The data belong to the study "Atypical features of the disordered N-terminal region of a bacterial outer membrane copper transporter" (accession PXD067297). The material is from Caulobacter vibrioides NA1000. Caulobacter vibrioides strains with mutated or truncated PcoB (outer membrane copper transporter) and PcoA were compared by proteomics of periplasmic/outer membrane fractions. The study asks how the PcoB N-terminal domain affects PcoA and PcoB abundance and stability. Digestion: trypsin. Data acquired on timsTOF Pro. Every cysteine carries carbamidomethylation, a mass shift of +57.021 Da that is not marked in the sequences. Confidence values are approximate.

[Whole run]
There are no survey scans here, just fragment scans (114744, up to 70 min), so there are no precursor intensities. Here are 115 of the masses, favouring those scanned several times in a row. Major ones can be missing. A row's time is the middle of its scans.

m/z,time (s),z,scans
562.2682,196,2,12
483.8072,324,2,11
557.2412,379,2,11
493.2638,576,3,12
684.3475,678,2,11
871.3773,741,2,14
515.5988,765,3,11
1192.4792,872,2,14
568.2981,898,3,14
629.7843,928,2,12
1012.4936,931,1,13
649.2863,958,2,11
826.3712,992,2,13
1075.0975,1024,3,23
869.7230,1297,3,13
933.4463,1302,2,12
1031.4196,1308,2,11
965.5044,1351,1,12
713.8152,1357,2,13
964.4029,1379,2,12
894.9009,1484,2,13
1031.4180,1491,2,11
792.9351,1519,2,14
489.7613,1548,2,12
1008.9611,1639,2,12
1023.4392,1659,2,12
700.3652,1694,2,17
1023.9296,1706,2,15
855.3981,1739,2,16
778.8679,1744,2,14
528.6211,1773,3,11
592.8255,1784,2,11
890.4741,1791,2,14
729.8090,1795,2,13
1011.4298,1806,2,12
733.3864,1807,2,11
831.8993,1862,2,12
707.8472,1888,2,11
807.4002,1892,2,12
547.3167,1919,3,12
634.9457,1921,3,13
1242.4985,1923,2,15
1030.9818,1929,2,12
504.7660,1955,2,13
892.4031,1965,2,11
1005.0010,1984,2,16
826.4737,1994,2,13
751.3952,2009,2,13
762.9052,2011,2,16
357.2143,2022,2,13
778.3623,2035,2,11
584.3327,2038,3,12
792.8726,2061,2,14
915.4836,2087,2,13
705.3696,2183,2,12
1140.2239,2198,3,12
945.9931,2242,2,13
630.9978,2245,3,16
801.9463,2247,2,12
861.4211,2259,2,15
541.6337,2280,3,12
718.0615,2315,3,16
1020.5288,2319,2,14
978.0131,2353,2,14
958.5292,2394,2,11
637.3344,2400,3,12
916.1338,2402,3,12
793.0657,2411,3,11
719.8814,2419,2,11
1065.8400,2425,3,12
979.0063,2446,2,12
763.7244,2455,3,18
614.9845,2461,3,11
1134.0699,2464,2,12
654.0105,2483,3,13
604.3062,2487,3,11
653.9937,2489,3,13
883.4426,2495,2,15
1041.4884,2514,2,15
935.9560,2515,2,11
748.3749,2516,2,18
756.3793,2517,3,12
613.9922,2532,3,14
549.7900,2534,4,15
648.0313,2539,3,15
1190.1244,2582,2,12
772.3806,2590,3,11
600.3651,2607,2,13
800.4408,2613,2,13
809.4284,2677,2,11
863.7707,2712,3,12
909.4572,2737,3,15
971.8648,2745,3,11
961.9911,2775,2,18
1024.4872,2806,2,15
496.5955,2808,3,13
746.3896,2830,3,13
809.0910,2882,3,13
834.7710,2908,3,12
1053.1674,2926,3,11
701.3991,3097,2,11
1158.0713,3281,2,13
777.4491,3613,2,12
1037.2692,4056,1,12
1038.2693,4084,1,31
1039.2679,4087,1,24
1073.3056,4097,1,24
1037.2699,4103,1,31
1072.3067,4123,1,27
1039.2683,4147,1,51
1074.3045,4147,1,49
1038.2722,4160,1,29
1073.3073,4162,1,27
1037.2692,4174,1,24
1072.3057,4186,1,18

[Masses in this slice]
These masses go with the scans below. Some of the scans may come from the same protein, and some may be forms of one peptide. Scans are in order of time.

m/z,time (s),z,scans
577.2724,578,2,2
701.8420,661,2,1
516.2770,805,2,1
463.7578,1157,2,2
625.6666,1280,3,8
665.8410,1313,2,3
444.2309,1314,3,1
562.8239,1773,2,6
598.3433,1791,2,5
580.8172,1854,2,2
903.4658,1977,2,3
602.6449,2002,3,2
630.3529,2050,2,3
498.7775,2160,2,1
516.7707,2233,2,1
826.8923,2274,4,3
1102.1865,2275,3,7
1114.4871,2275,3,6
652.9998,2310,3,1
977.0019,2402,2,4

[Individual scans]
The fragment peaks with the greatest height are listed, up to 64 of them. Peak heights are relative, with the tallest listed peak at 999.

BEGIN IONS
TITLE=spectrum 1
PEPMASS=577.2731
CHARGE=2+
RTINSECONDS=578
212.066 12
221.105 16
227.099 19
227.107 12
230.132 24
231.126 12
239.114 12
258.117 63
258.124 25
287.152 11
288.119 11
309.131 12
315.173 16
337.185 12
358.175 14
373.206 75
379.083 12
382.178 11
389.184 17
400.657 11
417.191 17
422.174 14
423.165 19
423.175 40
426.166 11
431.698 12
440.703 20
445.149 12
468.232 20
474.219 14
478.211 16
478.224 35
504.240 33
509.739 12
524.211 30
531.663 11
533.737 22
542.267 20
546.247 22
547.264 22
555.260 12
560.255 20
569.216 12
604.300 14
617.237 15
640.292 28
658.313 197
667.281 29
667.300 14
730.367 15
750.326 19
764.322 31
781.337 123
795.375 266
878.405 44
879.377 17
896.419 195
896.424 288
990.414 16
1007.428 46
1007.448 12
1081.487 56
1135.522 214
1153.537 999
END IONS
Sequences that fit:
1. AWTHGNNPEK (firm, 99%)
From: Small ribosomal subunit protein bS16 (rpsP, B8GVS9)
Peak labels: {"1153.537": "parent", "896.424": "y(8)", "795.375": "y(7)", "658.313": "y(6)", "781.337": "b(7)", "373.206": "y(3)", "1007.428": "b(9)", "878.405": "b(8)", "423.175": "int(HGNN)", "478.224": "b(4)-H2O", "764.322": "b(7)-NH3", "258.124": "b(2)", "230.132": "a(2)", "389.184": "y(7)-H2O++", "990.414": "b(9)-NH3", "667.300": "b(6)", "309.131": "int(HGN)"}

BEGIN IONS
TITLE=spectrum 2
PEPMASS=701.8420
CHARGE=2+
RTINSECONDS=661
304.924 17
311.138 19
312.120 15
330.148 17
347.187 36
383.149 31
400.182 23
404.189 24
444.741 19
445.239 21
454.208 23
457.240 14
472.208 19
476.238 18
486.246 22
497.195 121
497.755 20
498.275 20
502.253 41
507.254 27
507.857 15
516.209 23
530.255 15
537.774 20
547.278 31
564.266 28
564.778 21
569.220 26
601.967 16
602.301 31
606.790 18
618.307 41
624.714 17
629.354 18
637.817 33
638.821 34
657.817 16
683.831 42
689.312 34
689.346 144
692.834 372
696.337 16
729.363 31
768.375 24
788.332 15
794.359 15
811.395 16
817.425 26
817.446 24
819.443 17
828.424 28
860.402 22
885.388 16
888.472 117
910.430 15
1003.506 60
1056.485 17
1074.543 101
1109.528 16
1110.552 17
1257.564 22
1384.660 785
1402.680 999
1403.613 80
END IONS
Sequences that fit:
1. QAEADAKAAAEAEK (firm, 99%)
From: Small ribosomal subunit protein bS16 (rpsP, B8GVS9)
Peak labels: {"1402.680": "parent", "692.834": "parent-H2O++", "689.346": "y(7)", "497.195": "b(5)-H2O", "888.472": "y(9)", "1074.543": "y(11)", "1003.506": "y(10)", "618.307": "y(6)", "502.253": "y(10)++", "347.187": "y(3)", "637.817": "y(13)++", "383.149": "b(4)-NH3", "547.278": "y(5)", "602.301": "y(12)++", "564.266": "b(12)++", "569.220": "b(6)-NH3", "817.446": "y(8)", "400.182": "b(4)", "445.239": "y(9)++ isotope", "537.774": "y(11)++", "311.138": "b(3)-H2O", "444.741": "y(9)++", "476.238": "y(4)", "1056.485": "b(11)", "696.337": "b(7)-H2O", "1109.528": "b(12)-H2O", "910.430": "b(10)-NH3", "530.255": "y(5)-NH3", "312.120": "b(3)-NH3"}

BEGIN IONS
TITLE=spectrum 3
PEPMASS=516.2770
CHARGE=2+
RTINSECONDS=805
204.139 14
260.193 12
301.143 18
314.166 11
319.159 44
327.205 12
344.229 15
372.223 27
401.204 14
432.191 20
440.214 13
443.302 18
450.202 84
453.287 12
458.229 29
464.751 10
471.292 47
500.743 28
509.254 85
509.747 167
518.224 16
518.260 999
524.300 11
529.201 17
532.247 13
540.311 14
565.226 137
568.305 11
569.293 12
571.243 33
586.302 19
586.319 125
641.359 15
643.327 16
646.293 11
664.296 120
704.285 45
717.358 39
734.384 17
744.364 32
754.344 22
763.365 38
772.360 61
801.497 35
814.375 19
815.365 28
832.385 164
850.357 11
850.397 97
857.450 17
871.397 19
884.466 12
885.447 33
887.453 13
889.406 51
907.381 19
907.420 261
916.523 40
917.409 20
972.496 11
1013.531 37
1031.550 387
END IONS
Sequences that fit:
1. DDANRVTLK (good, 90%)
From: Small ribosomal subunit protein bS16 (rpsP, B8GVS9)
Peak labels: {"1031.550": "parent", "772.360": "b(7)", "916.523": "y(8)", "801.497": "y(7)", "885.447": "b(8)", "744.364": "a(7)", "754.344": "b(7)-H2O", "857.450": "a(8)"}

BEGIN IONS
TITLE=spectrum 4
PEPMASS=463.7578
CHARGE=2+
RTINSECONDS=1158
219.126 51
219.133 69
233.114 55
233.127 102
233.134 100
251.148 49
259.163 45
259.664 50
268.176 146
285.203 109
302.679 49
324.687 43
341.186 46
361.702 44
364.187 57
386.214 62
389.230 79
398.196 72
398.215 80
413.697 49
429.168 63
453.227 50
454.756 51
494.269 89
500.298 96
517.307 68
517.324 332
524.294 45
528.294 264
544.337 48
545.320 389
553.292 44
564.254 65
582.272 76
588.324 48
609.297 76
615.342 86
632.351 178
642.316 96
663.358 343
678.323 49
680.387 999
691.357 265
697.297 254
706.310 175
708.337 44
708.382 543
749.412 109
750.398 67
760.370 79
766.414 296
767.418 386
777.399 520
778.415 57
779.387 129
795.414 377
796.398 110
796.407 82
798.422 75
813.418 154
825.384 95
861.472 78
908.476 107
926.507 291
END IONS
Sequences that fit:
1. KRPYYSI (good, 95%)
From: Small ribosomal subunit protein bS16 (rpsP, B8GVS9)
Peak labels: {"680.387": "a(5)", "708.382": "b(5)", "777.399": "b(6)-H2O", "545.320": "b(4)", "767.418": "a(6)", "795.414": "b(6)", "517.324": "a(4)", "926.507": "parent", "691.357": "b(5)-NH3", "528.294": "b(4)-NH3", "268.176": "b(2)-NH3", "285.203": "b(2)", "642.316": "y(5)", "398.215": "b(6)++", "798.422": "y(6)", "219.133": "y(2)", "364.187": "y(3)-H2O", "454.756": "parent-H2O++"}

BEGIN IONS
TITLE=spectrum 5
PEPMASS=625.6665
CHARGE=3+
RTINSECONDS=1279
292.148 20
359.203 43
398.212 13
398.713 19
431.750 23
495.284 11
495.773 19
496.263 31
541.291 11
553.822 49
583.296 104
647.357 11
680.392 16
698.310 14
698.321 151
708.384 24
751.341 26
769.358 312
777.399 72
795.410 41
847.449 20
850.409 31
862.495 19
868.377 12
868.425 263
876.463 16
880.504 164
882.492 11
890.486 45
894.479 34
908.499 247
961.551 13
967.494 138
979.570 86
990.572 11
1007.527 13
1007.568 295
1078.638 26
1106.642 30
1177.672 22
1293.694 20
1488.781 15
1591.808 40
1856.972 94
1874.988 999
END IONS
Relative to scan 4, the neutral mass is about 948.48 Da heavier. Recurring here: that scan's b(5), b(6) and b(6)++.
Sequences that fit:
1. KRPYYSIVVADSHSPR (firm, 99%)
From: Small ribosomal subunit protein bS16 (rpsP, B8GVS9)
Peak labels: {"1874.988": "parent", "769.358": "y(7)", "1007.568": "b(8)", "868.425": "y(8)", "908.499": "b(7)", "880.504": "a(7)", "698.321": "y(6)", "967.494": "y(9)", "583.296": "y(5)", "979.570": "a(8)", "777.399": "b(6)-H2O", "553.822": "b(9)++", "890.486": "b(7)-H2O", "359.203": "y(3)", "795.410": "b(6)", "496.263": "y(4)", "850.409": "y(8)-H2O", "1106.642": "b(9)", "1078.638": "a(9)", "751.341": "y(7)-H2O", "708.384": "b(5)", "1177.672": "b(10)", "292.148": "y(5)++", "495.773": "b(8)-NH3++", "680.392": "a(5)", "398.212": "b(6)++", "495.284": "b(8)-H2O++"}

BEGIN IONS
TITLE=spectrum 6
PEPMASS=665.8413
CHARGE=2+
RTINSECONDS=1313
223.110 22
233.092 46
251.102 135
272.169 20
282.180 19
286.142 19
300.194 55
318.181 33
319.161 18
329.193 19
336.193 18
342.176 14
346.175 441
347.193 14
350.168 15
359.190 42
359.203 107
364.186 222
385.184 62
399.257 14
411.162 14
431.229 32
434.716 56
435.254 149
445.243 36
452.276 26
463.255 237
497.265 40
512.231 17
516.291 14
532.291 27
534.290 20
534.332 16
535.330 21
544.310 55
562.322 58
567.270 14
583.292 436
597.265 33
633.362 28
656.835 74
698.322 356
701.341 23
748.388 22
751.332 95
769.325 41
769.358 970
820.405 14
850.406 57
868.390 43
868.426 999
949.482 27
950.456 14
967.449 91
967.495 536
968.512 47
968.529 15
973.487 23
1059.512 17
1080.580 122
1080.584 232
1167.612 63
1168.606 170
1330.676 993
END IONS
Against scan 5, the neutral mass is about 544.31 Da lighter. Shared peaks include scan 5's y(3), y(5), y(6), y(7), y(8) and y(9). Shifted by that mass: that scan's b(6) to 251.102 (b(2) here), b(7) to 364.186 (b(3) here), b(8) to 463.255 (b(4) here), b(9) to 562.322 (b(5) here), b(10) to 633.362 (b(6) here).
Sequences that fit:
1. YSIVVADSHSPR (firm, 99%)
From: Small ribosomal subunit protein bS16 (rpsP, B8GVS9)
Peak labels: {"868.426": "y(8)", "1330.676": "parent", "769.358": "y(7)", "967.495": "y(9)", "346.175": "b(3)-H2O", "583.292": "y(5)", "698.322": "y(6)", "463.255": "b(4)", "364.186": "b(3)", "251.102": "b(2)", "1080.580": "y(10)", "359.203": "y(3)", "656.835": "parent-H2O++", "1167.612": "y(11)", "385.184": "y(7)++", "562.322": "b(5)", "434.716": "y(8)++", "544.310": "b(5)-H2O", "300.194": "int(SIV)", "233.092": "b(2)-H2O", "445.243": "b(4)-H2O", "633.362": "b(6)", "949.482": "y(9)-H2O", "748.388": "b(7)", "223.110": "a(2)", "272.169": "y(2)", "282.180": "int(SIV-H2O)", "286.142": "int(VAD)", "336.193": "a(3)", "1059.512": "b(10)", "342.176": "y(3)-NH3", "411.162": "int(ADSH)", "399.257": "int(SIVV)"}

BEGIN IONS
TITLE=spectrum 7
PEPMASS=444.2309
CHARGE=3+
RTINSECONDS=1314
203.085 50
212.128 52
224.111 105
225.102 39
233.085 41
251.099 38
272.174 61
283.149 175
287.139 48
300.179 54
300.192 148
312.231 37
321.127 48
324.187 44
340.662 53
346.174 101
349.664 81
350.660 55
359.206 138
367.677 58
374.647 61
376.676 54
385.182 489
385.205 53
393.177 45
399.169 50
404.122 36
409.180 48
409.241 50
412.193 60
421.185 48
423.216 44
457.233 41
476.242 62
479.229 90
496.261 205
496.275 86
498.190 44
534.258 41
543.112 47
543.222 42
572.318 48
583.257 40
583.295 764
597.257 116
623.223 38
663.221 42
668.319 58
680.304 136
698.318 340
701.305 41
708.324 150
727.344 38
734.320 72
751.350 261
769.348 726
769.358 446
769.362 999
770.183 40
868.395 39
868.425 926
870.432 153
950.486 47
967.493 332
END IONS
Same neutral mass as scan 6, at another charge and at about the same time. The peaks in common include that scan's y(2), y(3), y(5), y(6), y(7), y(7)++, y(8) and y(9).
Sequences that fit:
1. YSIVVADSHSPR (firm, 99%)
From: Small ribosomal subunit protein bS16 (rpsP, B8GVS9)
Peak labels: {"868.425": "y(8)", "583.295": "y(5)", "385.182": "y(7)++", "769.358": "y(7)", "698.318": "y(6)", "967.493": "y(9)", "751.350": "y(7)-H2O", "496.261": "y(4)", "283.149": "y(5)-H2O++", "300.192": "int(SIV)", "359.206": "y(3)", "680.304": "y(6)-H2O", "346.174": "b(3)-H2O", "349.664": "y(6)++", "272.174": "y(2)", "340.662": "y(6)-H2O++", "385.205": "int(VVAD)", "409.180": "int(SHSP)", "251.099": "b(2)"}

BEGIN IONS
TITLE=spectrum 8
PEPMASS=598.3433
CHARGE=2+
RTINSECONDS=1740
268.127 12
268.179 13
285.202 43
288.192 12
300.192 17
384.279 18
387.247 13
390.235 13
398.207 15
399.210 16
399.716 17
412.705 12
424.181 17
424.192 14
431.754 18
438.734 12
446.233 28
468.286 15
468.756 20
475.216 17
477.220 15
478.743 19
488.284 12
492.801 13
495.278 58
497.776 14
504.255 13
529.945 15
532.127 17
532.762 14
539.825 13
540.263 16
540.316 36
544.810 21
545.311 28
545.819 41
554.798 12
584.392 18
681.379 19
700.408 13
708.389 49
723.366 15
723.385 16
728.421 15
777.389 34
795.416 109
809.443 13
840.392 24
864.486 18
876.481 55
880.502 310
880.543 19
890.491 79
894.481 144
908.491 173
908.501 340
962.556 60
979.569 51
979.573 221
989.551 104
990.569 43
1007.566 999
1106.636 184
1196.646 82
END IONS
Relative to scan 4, this peptide measures about 269.17 Da heavier. Recurring here: that scan's b(2), b(4), b(5), b(6) and b(6)++.
Sequences that fit:
1. KRPYYSIVVA (firm, 99%)
From: Small ribosomal subunit protein bS16 (rpsP, B8GVS9)
Peak labels: {"1007.566": "b(8)", "908.501": "b(7)", "880.502": "a(7)", "979.573": "a(8)", "1106.636": "b(9)", "795.416": "b(6)", "989.551": "b(8)-H2O", "890.491": "b(7)-H2O", "495.278": "b(8)-H2O++", "708.389": "b(5)", "285.202": "b(2)", "446.233": "b(7)-NH3++", "545.311": "b(4)", "544.810": "b(9)-H2O++", "300.192": "int(SIV)", "398.207": "b(6)++", "723.366": "int(PYYSIV)", "268.179": "b(2)-NH3", "288.192": "y(3)"}

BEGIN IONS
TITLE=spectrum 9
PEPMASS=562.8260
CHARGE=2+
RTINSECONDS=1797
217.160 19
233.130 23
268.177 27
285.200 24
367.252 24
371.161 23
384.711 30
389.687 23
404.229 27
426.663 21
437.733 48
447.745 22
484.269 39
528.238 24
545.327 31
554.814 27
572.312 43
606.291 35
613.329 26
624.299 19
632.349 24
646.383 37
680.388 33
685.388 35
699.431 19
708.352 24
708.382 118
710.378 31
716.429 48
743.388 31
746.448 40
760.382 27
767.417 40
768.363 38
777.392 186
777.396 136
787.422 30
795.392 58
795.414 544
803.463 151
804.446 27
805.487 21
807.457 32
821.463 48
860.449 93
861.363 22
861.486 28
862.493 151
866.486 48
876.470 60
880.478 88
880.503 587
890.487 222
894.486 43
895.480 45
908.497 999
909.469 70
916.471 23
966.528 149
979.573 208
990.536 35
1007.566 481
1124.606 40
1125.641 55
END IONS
Relative to scan 8, this peptide measures about 71.03 Da lighter. The peaks in common include scan 8's b(2), b(5), b(6), b(7) and b(8).
Sequences that fit:
1. KRPYYSIVV (firm, 99%)
From: Small ribosomal subunit protein bS16 (rpsP, B8GVS9)
Peak labels: {"908.497": "b(7)", "880.503": "a(7)", "795.414": "b(6)", "1007.566": "b(8)", "890.487": "b(7)-H2O", "979.573": "a(8)", "777.396": "b(6)-H2O", "708.382": "b(5)", "767.417": "a(6)", "990.536": "b(8)-NH3", "680.388": "a(5)", "268.177": "b(2)-NH3", "285.200": "b(2)", "624.299": "int(PYYSI)"}

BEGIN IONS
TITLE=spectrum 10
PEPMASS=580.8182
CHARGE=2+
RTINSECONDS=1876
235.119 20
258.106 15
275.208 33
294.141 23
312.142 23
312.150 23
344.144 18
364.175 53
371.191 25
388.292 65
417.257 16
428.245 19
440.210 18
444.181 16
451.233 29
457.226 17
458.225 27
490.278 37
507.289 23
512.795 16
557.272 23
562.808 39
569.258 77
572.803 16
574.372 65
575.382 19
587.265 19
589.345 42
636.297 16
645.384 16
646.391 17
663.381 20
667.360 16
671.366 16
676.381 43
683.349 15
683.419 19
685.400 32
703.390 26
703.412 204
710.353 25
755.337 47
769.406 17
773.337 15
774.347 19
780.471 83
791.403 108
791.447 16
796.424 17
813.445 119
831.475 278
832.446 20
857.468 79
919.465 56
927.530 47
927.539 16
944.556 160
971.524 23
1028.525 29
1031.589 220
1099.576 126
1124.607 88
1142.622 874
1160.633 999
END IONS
Sequences that fit:
1. ESIQEWLKK (firm, 99%)
From: Small ribosomal subunit protein bS16 (rpsP, B8GVS9)
Peak labels: {"1160.633": "parent", "831.475": "y(6)", "1031.589": "y(8)", "703.412": "y(5)", "944.556": "y(7)", "569.258": "b(5)-H2O", "388.292": "y(3)", "574.372": "y(4)", "927.530": "y(7)-NH3", "755.337": "b(6)-H2O", "275.208": "y(2)", "685.400": "y(5)-H2O", "458.225": "b(4)", "371.191": "int(IQE)", "557.272": "int(IQEW)", "507.289": "y(8)-H2O++", "587.265": "b(5)", "440.210": "b(4)-H2O"}

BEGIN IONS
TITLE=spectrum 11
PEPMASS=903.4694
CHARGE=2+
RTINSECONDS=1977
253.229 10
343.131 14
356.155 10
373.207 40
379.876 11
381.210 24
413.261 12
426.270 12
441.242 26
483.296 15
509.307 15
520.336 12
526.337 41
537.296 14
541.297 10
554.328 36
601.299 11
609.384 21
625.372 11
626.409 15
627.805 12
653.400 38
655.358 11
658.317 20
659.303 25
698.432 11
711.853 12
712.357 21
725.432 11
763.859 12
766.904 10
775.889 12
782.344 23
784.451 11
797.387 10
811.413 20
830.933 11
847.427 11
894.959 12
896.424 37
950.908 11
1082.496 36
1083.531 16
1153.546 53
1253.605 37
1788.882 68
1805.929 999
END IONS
Compared with scan 1, this peptide measures about 652.39 Da heavier. Shared peaks include that scan's y(3), y(6) and y(8).
Sequences that fit:
1. LAAQGLVAWTHGNNPEK (firm, 99%)
From: Small ribosomal subunit protein bS16 (rpsP, B8GVS9)
Peak labels: {"1805.929": "parent", "1153.546": "y(10)", "526.337": "a(6)", "373.207": "y(3)", "653.400": "b(7)", "896.424": "y(8)", "554.328": "b(6)", "1082.496": "y(9)", "441.242": "b(5)", "658.317": "y(6)", "811.413": "y(15)++", "537.296": "b(6)-NH3", "711.853": "y(13)++", "775.889": "y(14)++", "894.959": "parent-NH3++", "601.299": "y(5)"}

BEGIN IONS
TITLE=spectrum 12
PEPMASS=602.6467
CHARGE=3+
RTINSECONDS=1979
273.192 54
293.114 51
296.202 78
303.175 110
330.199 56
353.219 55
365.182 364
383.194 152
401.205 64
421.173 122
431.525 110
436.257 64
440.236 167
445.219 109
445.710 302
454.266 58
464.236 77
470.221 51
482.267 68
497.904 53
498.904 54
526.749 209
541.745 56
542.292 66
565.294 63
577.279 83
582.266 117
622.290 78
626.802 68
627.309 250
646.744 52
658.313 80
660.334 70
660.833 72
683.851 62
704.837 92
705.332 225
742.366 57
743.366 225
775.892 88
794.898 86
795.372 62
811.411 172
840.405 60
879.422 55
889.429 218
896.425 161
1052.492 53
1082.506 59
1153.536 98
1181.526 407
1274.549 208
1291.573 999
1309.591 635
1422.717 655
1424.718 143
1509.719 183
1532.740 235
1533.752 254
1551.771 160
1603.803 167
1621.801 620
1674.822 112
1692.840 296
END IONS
The same neutral mass as scan 11, at another charge and at about the same time. The peaks in common include scan 11's y(6), y(8), y(9), y(10), y(14)++ and y(15)++.
Sequences that fit:
1. LAAQGLVAWTHGNNPEK (firm, 99%)
From: Small ribosomal subunit protein bS16 (rpsP, B8GVS9)
Peak labels: {"1422.717": "y(13)", "1621.801": "y(15)", "1692.840": "y(16)", "1533.752": "y(14)-NH3", "1532.740": "y(14)-H2O", "811.411": "y(15)++", "1603.803": "y(15)-H2O", "896.425": "y(8)", "1674.822": "y(16)-H2O", "1153.536": "y(10)", "775.892": "y(14)++", "577.279": "y(10)++", "658.313": "y(6)", "660.833": "b(13)++ isotope", "660.334": "b(13)++", "626.802": "y(11)++", "795.372": "y(7)", "1082.506": "y(9)", "541.745": "y(9)++", "470.221": "y(4)-NH3"}

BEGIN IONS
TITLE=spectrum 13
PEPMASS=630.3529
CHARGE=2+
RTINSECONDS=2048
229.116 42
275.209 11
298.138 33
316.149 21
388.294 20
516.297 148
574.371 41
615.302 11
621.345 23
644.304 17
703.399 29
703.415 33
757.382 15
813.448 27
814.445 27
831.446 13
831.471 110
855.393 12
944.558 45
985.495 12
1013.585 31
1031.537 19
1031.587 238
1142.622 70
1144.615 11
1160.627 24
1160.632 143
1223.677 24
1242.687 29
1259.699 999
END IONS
Compared with scan 10, the neutral mass is about 99.07 Da heavier. The peaks in common include scan 10's y(2), y(3), y(4), y(5), y(6), y(7) and y(8).
Sequences that fit:
1. VESIQEWLKK (firm, 99%)
From: Small ribosomal subunit protein bS16 (rpsP, B8GVS9)
Peak labels: {"1259.699": "parent", "1031.587": "y(8)", "516.297": "y(8)++", "1160.632": "y(9)", "831.471": "y(6)", "1142.622": "y(9)-H2O", "944.558": "y(7)", "229.116": "b(2)", "574.371": "y(4)", "298.138": "b(3)-H2O", "703.415": "y(5)", "1013.585": "y(8)-H2O", "814.445": "y(6)-NH3", "621.345": "parent-H2O++", "316.149": "b(3)", "388.294": "y(3)", "855.393": "b(7)-NH3", "985.495": "b(8)", "275.209": "y(2)"}

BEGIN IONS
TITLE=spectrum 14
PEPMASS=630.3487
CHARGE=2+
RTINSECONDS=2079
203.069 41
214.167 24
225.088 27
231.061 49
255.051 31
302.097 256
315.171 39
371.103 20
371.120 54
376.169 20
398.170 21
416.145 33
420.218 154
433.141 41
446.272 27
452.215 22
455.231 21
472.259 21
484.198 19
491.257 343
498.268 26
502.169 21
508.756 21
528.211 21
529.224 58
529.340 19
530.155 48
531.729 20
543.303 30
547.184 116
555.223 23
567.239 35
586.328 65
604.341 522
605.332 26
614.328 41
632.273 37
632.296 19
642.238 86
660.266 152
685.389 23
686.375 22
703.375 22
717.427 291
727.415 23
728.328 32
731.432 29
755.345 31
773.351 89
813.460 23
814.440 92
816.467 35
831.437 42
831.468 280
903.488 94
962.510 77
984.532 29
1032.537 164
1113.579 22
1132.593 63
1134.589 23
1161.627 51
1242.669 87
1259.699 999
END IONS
Sequences that fit:
1. KVESIQEWLK (good, 85%)
2. anything else (speculative, 15%)
From: Small ribosomal subunit protein bS16 (rpsP, B8GVS9)
Peak labels: {"1259.699": "parent", "1032.537": "y(8)", "903.488": "y(7)", "814.440": "b(7)", "816.467": "y(6)", "446.272": "y(3)", "685.389": "b(6)", "703.375": "y(5)", "1113.579": "b(9)"}

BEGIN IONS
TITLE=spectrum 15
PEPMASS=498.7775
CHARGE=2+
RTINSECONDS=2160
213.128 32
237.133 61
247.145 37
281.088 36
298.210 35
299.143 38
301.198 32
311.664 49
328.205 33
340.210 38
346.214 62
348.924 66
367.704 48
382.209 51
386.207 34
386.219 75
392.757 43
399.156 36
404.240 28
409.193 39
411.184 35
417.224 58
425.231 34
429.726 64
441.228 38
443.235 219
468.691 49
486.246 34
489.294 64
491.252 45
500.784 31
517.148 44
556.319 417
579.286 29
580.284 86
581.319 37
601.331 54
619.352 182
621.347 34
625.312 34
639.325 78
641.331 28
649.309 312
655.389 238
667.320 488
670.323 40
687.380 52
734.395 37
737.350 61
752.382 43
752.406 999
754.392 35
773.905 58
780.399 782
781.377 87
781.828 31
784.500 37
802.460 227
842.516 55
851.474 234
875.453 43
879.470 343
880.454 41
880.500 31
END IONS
Against scan 9, the neutral mass is about 128.10 Da lighter. Shifted by that mass: that scan's b(5) to 580.284 (b(4) here), b(6) to 667.320 (b(5) here), b(7) to 780.399 (b(6) here), b(8) to 879.470 (b(7) here).
Sequences that fit:
1. RPYYSIVV (good, 95%)
From: Small ribosomal subunit protein bS16 (rpsP, B8GVS9)
Peak labels: {"752.406": "a(6)", "780.399": "b(6)", "667.320": "b(5)", "879.470": "b(7)", "649.309": "b(5)-H2O", "851.474": "a(7)", "580.284": "b(4)", "639.325": "a(5)", "237.133": "b(2)-NH3", "417.224": "b(3)"}

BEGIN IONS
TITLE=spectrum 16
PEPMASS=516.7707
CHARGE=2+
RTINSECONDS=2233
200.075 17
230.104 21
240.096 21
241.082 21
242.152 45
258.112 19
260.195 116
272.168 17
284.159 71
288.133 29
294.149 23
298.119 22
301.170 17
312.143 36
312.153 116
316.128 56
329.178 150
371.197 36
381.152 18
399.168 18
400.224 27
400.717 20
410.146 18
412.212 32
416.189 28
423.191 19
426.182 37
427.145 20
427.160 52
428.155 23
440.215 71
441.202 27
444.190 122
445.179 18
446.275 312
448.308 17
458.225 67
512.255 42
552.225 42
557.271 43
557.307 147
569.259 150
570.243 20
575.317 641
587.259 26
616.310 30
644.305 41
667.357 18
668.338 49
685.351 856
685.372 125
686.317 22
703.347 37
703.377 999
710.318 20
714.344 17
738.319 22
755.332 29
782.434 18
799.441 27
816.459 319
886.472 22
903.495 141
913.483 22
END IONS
Compared with scan 10, this peptide measures about 128.10 Da lighter. Shared peaks include scan 10's b(4) and b(5). Shifted by that mass: that scan's y(3) to 260.195 (y(2) here), y(4) to 446.275 (y(3) here), y(5) to 575.317 (y(4) here), y(6) to 703.377 (y(5) here), y(7) to 816.459 (y(6) here).
Sequences that fit:
1. ESIQEWLK (firm, 99%)
From: Small ribosomal subunit protein bS16 (rpsP, B8GVS9)
Peak labels: {"703.377": "y(5)", "575.317": "y(4)", "816.459": "y(6)", "446.275": "y(3)", "569.259": "b(5)-H2O", "557.307": "y(4)-H2O", "903.495": "y(7)", "685.372": "y(5)-H2O", "444.190": "int(QEW)", "260.195": "y(2)", "312.153": "b(3)-H2O", "440.215": "b(4)-H2O", "458.225": "b(4)", "316.128": "int(EW)", "557.271": "int(IQEW)", "755.332": "b(6)-H2O", "288.133": "int(EW-CO)", "400.224": "y(6)-NH3++", "799.441": "y(6)-NH3", "441.202": "b(4)-NH3", "587.259": "b(5)", "298.119": "int(EW-H2O)", "886.472": "y(7)-NH3", "570.243": "b(5)-NH3"}

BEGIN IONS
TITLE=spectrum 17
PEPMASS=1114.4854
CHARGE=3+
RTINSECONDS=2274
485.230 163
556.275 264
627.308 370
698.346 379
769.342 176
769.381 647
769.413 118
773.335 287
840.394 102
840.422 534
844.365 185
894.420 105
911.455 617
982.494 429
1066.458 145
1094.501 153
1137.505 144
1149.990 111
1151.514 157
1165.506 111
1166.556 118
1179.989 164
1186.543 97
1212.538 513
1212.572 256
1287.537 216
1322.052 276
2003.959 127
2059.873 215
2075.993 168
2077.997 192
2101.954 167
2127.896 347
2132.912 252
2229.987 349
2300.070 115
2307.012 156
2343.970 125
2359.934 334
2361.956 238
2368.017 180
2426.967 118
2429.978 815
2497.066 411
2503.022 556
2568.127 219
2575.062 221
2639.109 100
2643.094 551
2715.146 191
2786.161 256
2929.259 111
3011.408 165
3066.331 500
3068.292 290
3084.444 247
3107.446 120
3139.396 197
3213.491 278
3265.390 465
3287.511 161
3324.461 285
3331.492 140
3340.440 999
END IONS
Sequences that fit:
1. AAAAEAAAAAAAAPAVEEAPAEEAPAAEAPAEEASEG and a calcium ion in place of two protons (+37.947 Da), position not fixed by the fragments (tentative, 40%)
2. anything else (tentative, 60%)
From: a variant or close relative of Small ribosomal subunit protein bS16 (rpsP, B8GVS9), if the peptide is right
Peak labels: {"769.381": "b(10)", "911.455": "b(12)", "840.422": "b(11)", "982.494": "b(13)", "698.346": "b(9)", "627.308": "b(8)", "2359.934": "y(24)", "556.275": "b(7)", "2786.161": "y(30)", "2715.146": "y(29)", "2075.993": "b(24)", "485.230": "b(6)"}

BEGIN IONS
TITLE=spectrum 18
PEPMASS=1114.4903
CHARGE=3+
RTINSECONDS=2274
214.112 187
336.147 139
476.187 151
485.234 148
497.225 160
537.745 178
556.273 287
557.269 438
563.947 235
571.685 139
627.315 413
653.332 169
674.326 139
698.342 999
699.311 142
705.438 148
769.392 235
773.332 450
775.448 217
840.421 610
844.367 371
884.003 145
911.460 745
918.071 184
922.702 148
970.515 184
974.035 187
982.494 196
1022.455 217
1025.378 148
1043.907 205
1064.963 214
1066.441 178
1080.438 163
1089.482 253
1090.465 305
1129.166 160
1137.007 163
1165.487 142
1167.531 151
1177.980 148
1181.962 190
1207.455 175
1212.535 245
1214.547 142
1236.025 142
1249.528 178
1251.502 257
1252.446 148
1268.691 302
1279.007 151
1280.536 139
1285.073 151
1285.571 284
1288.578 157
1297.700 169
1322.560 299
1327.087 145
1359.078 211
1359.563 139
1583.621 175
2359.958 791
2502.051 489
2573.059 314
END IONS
Sequences that fit:
1. AAAAEAAAAAAAAPAVEEAPAEEAPAAEAPAEEASEG plus a calcium ion in place of two protons (+37.947 Da), site not determined (tentative, 40%)
2. anything else (tentative, 60%)
From: a variant or close relative of Small ribosomal subunit protein bS16 (rpsP, B8GVS9), if the peptide is right
Peak labels: {"698.342": "b(9)", "2359.958": "y(24)", "911.460": "b(12)", "840.421": "b(11)", "2502.051": "y(26)", "627.315": "b(8)", "2573.059": "y(27)", "556.273": "b(7)", "769.392": "b(10)", "982.494": "b(13)", "485.234": "b(6)"}

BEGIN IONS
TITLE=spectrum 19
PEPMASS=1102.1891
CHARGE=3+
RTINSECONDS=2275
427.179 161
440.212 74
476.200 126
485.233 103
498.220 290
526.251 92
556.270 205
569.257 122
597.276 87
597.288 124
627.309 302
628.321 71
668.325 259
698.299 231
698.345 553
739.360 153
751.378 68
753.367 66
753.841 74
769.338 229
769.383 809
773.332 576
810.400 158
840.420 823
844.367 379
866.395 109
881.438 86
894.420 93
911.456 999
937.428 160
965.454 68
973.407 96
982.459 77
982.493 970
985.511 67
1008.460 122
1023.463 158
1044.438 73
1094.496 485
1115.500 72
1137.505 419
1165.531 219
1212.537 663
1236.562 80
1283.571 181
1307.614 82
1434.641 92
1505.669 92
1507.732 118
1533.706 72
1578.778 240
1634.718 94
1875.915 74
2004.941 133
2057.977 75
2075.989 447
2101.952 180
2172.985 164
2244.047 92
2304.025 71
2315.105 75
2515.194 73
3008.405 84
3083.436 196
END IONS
Sequences that fit:
1. AAAAEAAAAAAAAPAVEEAPAEEAPAAEAPAEEASEG at M+1 (good, 90%)
From: a variant or close relative of Small ribosomal subunit protein bS16 (rpsP, B8GVS9)
Peak labels: {"911.456": "b(12)", "982.493": "b(13)", "840.420": "b(11)", "769.383": "b(10)", "698.345": "b(9)", "2075.989": "b(24)", "627.309": "b(8)", "498.220": "int(PAEEA)", "1578.778": "b(19)", "556.270": "b(7)", "427.179": "int(EEAP)", "2004.941": "b(23)", "597.288": "int(PAVEEA)", "1507.732": "b(18)", "485.233": "b(6)", "526.251": "int(PAVEE)", "2244.047": "b(26)", "2315.105": "b(27)", "2057.977": "b(24)-H2O", "1875.915": "b(22)", "440.212": "int(PAAEA)", "2515.194": "b(29)", "2304.025": "y(24)-H2O", "751.378": "b(10)-H2O"}

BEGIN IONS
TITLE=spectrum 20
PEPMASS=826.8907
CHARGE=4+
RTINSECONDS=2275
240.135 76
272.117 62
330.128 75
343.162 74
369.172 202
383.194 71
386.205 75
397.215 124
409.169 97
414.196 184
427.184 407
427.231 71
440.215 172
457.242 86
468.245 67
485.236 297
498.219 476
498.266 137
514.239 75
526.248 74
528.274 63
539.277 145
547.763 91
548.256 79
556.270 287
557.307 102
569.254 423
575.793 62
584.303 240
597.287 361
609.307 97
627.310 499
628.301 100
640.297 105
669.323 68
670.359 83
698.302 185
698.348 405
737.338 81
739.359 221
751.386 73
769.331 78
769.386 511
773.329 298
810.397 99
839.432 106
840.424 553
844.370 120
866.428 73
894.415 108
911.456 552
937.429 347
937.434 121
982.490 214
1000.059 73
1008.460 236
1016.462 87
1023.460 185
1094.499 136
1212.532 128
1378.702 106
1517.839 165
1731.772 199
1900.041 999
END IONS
Sequences that fit:
1. AAAAEAAAAAAAAPAVEEAPAEEAPAAEAPAEEASEG at M+1 (good, 90%)
From: a variant or close relative of Small ribosomal subunit protein bS16 (rpsP, B8GVS9)
Peak labels: {"840.424": "b(11)", "911.456": "b(12)", "769.386": "b(10)", "627.310": "b(8)", "498.219": "int(PAEEA)", "427.184": "int(EEAP)", "698.348": "b(9)", "597.287": "int(PAVEEA)", "485.236": "b(6)", "556.270": "b(7)", "982.490": "b(13)", "414.196": "b(5)", "440.215": "int(PAAEA)", "1378.702": "b(17)", "609.307": "b(8)-H2O", "457.242": "a(6)", "240.135": "int(AAP)", "330.128": "int(EEA)", "386.205": "a(5)", "343.162": "int(AAAE)", "526.248": "int(PAVEE)", "751.386": "b(10)-H2O", "528.274": "a(7)"}

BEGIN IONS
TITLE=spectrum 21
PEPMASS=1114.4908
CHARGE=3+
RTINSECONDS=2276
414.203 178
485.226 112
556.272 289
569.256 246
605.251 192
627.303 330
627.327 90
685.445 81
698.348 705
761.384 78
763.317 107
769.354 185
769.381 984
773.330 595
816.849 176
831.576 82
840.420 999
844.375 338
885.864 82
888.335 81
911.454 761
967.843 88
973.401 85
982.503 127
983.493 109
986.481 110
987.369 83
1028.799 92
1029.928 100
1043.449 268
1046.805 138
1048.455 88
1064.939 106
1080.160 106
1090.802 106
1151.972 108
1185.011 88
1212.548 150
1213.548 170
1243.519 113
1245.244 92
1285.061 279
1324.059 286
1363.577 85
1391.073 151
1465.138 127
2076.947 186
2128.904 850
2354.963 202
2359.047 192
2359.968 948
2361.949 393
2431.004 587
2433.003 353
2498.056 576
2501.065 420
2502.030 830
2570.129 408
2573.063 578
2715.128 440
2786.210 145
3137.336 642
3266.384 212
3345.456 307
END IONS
Sequences that fit:
1. AAAAEAAAAAAAAPAVEEAPAEEAPAAEAPAEEASEG + a potassium ion in place of a proton (+37.956 Da) (site open) (tentative, 40%)
2. anything else (tentative, 60%)
From: a variant or close relative of Small ribosomal subunit protein bS16 (rpsP, B8GVS9), if the peptide is right
Peak labels: {"840.420": "b(11)", "769.381": "b(10)", "2359.968": "y(24)", "2502.030": "y(26)", "911.454": "b(12)", "698.348": "b(9)", "3137.336": "b(35)", "2431.004": "y(25)", "2573.063": "y(27)", "2715.128": "y(29)", "627.303": "b(8)", "556.272": "b(7)", "1043.449": "y(34)+++", "3266.384": "b(36)", "414.203": "b(5)", "2786.210": "y(30)", "982.503": "b(13)", "485.226": "b(6)", "1090.802": "y(36)+++"}

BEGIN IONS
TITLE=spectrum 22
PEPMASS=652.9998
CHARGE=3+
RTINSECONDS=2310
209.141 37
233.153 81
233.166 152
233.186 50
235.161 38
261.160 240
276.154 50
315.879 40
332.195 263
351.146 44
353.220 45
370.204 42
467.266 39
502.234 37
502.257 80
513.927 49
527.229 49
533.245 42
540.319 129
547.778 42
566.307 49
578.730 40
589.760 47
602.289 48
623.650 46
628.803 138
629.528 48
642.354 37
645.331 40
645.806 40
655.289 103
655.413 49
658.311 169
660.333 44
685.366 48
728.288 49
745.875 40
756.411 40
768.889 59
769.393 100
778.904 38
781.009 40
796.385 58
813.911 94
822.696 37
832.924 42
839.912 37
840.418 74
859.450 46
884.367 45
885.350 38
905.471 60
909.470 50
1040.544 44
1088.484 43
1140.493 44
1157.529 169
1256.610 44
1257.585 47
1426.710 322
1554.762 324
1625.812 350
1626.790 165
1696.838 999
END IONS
Sequences that fit:
1. FLAAQGLVAW[+3.9949]THGNNPEK (good, 85%)
2. anything else (speculative, 15%)
From: Small ribosomal subunit protein bS16 (rpsP, B8GVS9)
Peak labels: {"1696.838": "y(16)", "1625.812": "y(15)", "1554.762": "y(14)", "1426.710": "y(13)", "332.195": "b(3)", "261.160": "b(2)", "1157.529": "y(10)", "658.311": "y(6)", "233.166": "a(2)", "628.803": "y(11)++", "769.393": "y(14)-H2O++ isotope", "840.418": "y(16)-NH3++", "905.471": "y(17)++", "768.889": "y(14)-H2O++", "276.154": "y(2)", "1140.493": "y(10)-NH3", "1256.610": "y(11)", "832.924": "b(16)-NH3++", "839.912": "y(16)-H2O++"}

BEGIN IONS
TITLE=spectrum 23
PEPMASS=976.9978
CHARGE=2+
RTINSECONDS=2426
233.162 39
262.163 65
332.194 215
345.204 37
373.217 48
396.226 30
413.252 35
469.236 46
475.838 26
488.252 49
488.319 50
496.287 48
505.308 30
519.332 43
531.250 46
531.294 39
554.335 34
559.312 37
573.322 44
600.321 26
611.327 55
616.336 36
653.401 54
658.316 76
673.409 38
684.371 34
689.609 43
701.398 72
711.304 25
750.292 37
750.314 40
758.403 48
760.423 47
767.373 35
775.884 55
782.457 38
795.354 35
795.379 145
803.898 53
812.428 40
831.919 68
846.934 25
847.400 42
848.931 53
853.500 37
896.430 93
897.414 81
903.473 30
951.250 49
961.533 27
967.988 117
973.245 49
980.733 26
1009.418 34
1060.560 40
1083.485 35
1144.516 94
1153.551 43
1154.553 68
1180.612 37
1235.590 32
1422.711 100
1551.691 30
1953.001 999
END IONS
Compared with scan 22, the neutral mass is about 4.00 Da lighter. Shared peaks include scan 22's b(3) and y(6). Shifted by that mass, divided by the ion's charge: that scan's y(10) to 1153.551, y(13) to 1422.711, y(17)++ to 903.473.
Sequences that fit:
1. FLAAQGLVAWTHGNNPEK (firm, 99%)
From: Small ribosomal subunit protein bS16 (rpsP, B8GVS9)
Peak labels: {"1953.001": "parent", "332.194": "b(3)", "795.379": "y(7)", "967.988": "parent-H2O++", "1422.711": "y(13)", "896.430": "y(8)", "658.316": "y(6)", "701.398": "b(7)", "775.884": "y(14)++", "469.236": "y(4)-H2O", "1153.551": "y(10)", "233.162": "a(2)", "531.294": "b(5)", "673.409": "a(7)", "782.457": "b(8)-H2O", "853.500": "b(9)-H2O", "767.373": "y(14)-NH3++", "684.371": "b(7)-NH3", "1235.590": "y(11)-NH3", "903.473": "y(17)++", "846.934": "y(16)++"}

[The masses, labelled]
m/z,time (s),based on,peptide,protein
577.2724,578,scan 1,AWTHGNNPEK,rpsP
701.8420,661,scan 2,QAEADAKAAAEAEK,rpsP
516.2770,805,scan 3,DDANRVTLK,rpsP
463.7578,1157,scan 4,KRPYYSI,rpsP
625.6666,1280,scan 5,KRPYYSIVVADSHSPR,rpsP
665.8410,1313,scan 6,YSIVVADSHSPR,rpsP
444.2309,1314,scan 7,YSIVVADSHSPR,rpsP
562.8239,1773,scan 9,KRPYYSIVV,rpsP
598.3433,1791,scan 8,KRPYYSIVVA,rpsP
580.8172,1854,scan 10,ESIQEWLKK,rpsP
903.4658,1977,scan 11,LAAQGLVAWTHGNNPEK,rpsP
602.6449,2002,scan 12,LAAQGLVAWTHGNNPEK,rpsP
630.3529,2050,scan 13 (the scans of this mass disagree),VESIQEWLKK,rpsP
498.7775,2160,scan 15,RPYYSIVV,rpsP
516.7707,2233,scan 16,ESIQEWLK,rpsP
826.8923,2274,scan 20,AAAAEAAAAAAAAPAVEEAPAEEAPAAEAPAEEASEG at M+1,a variant or close relative of rpsP
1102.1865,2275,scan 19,AAAAEAAAAAAAAPAVEEAPAEEAPAAEAPAEEASEG at M+1,a variant or close relative of rpsP
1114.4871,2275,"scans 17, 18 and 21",AAAAEAAAAAAAAPAVEEAPAEEAPAAEAPAEEASEG + a calcium ion in place of two protons (+37.947 Da) (site open) (only a guess),"a variant or close relative of rpsP, if the peptide is right"
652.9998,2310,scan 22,FLAAQGLVAW[+3.9949]THGNNPEK,rpsP
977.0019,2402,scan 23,FLAAQGLVAWTHGNNPEK,rpsP

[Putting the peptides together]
- Scans 1, 2, 3, 4, 5, 6, 7, 8, 9, 10, 11, 12, 13, 14, 15, 16, 19, 20, 22 and 23: 16 peptides of Small ribosomal subunit protein bS16 (rpsP, B8GVS9) or of its close relatives. Scans 17, 18 and 21 may belong here too.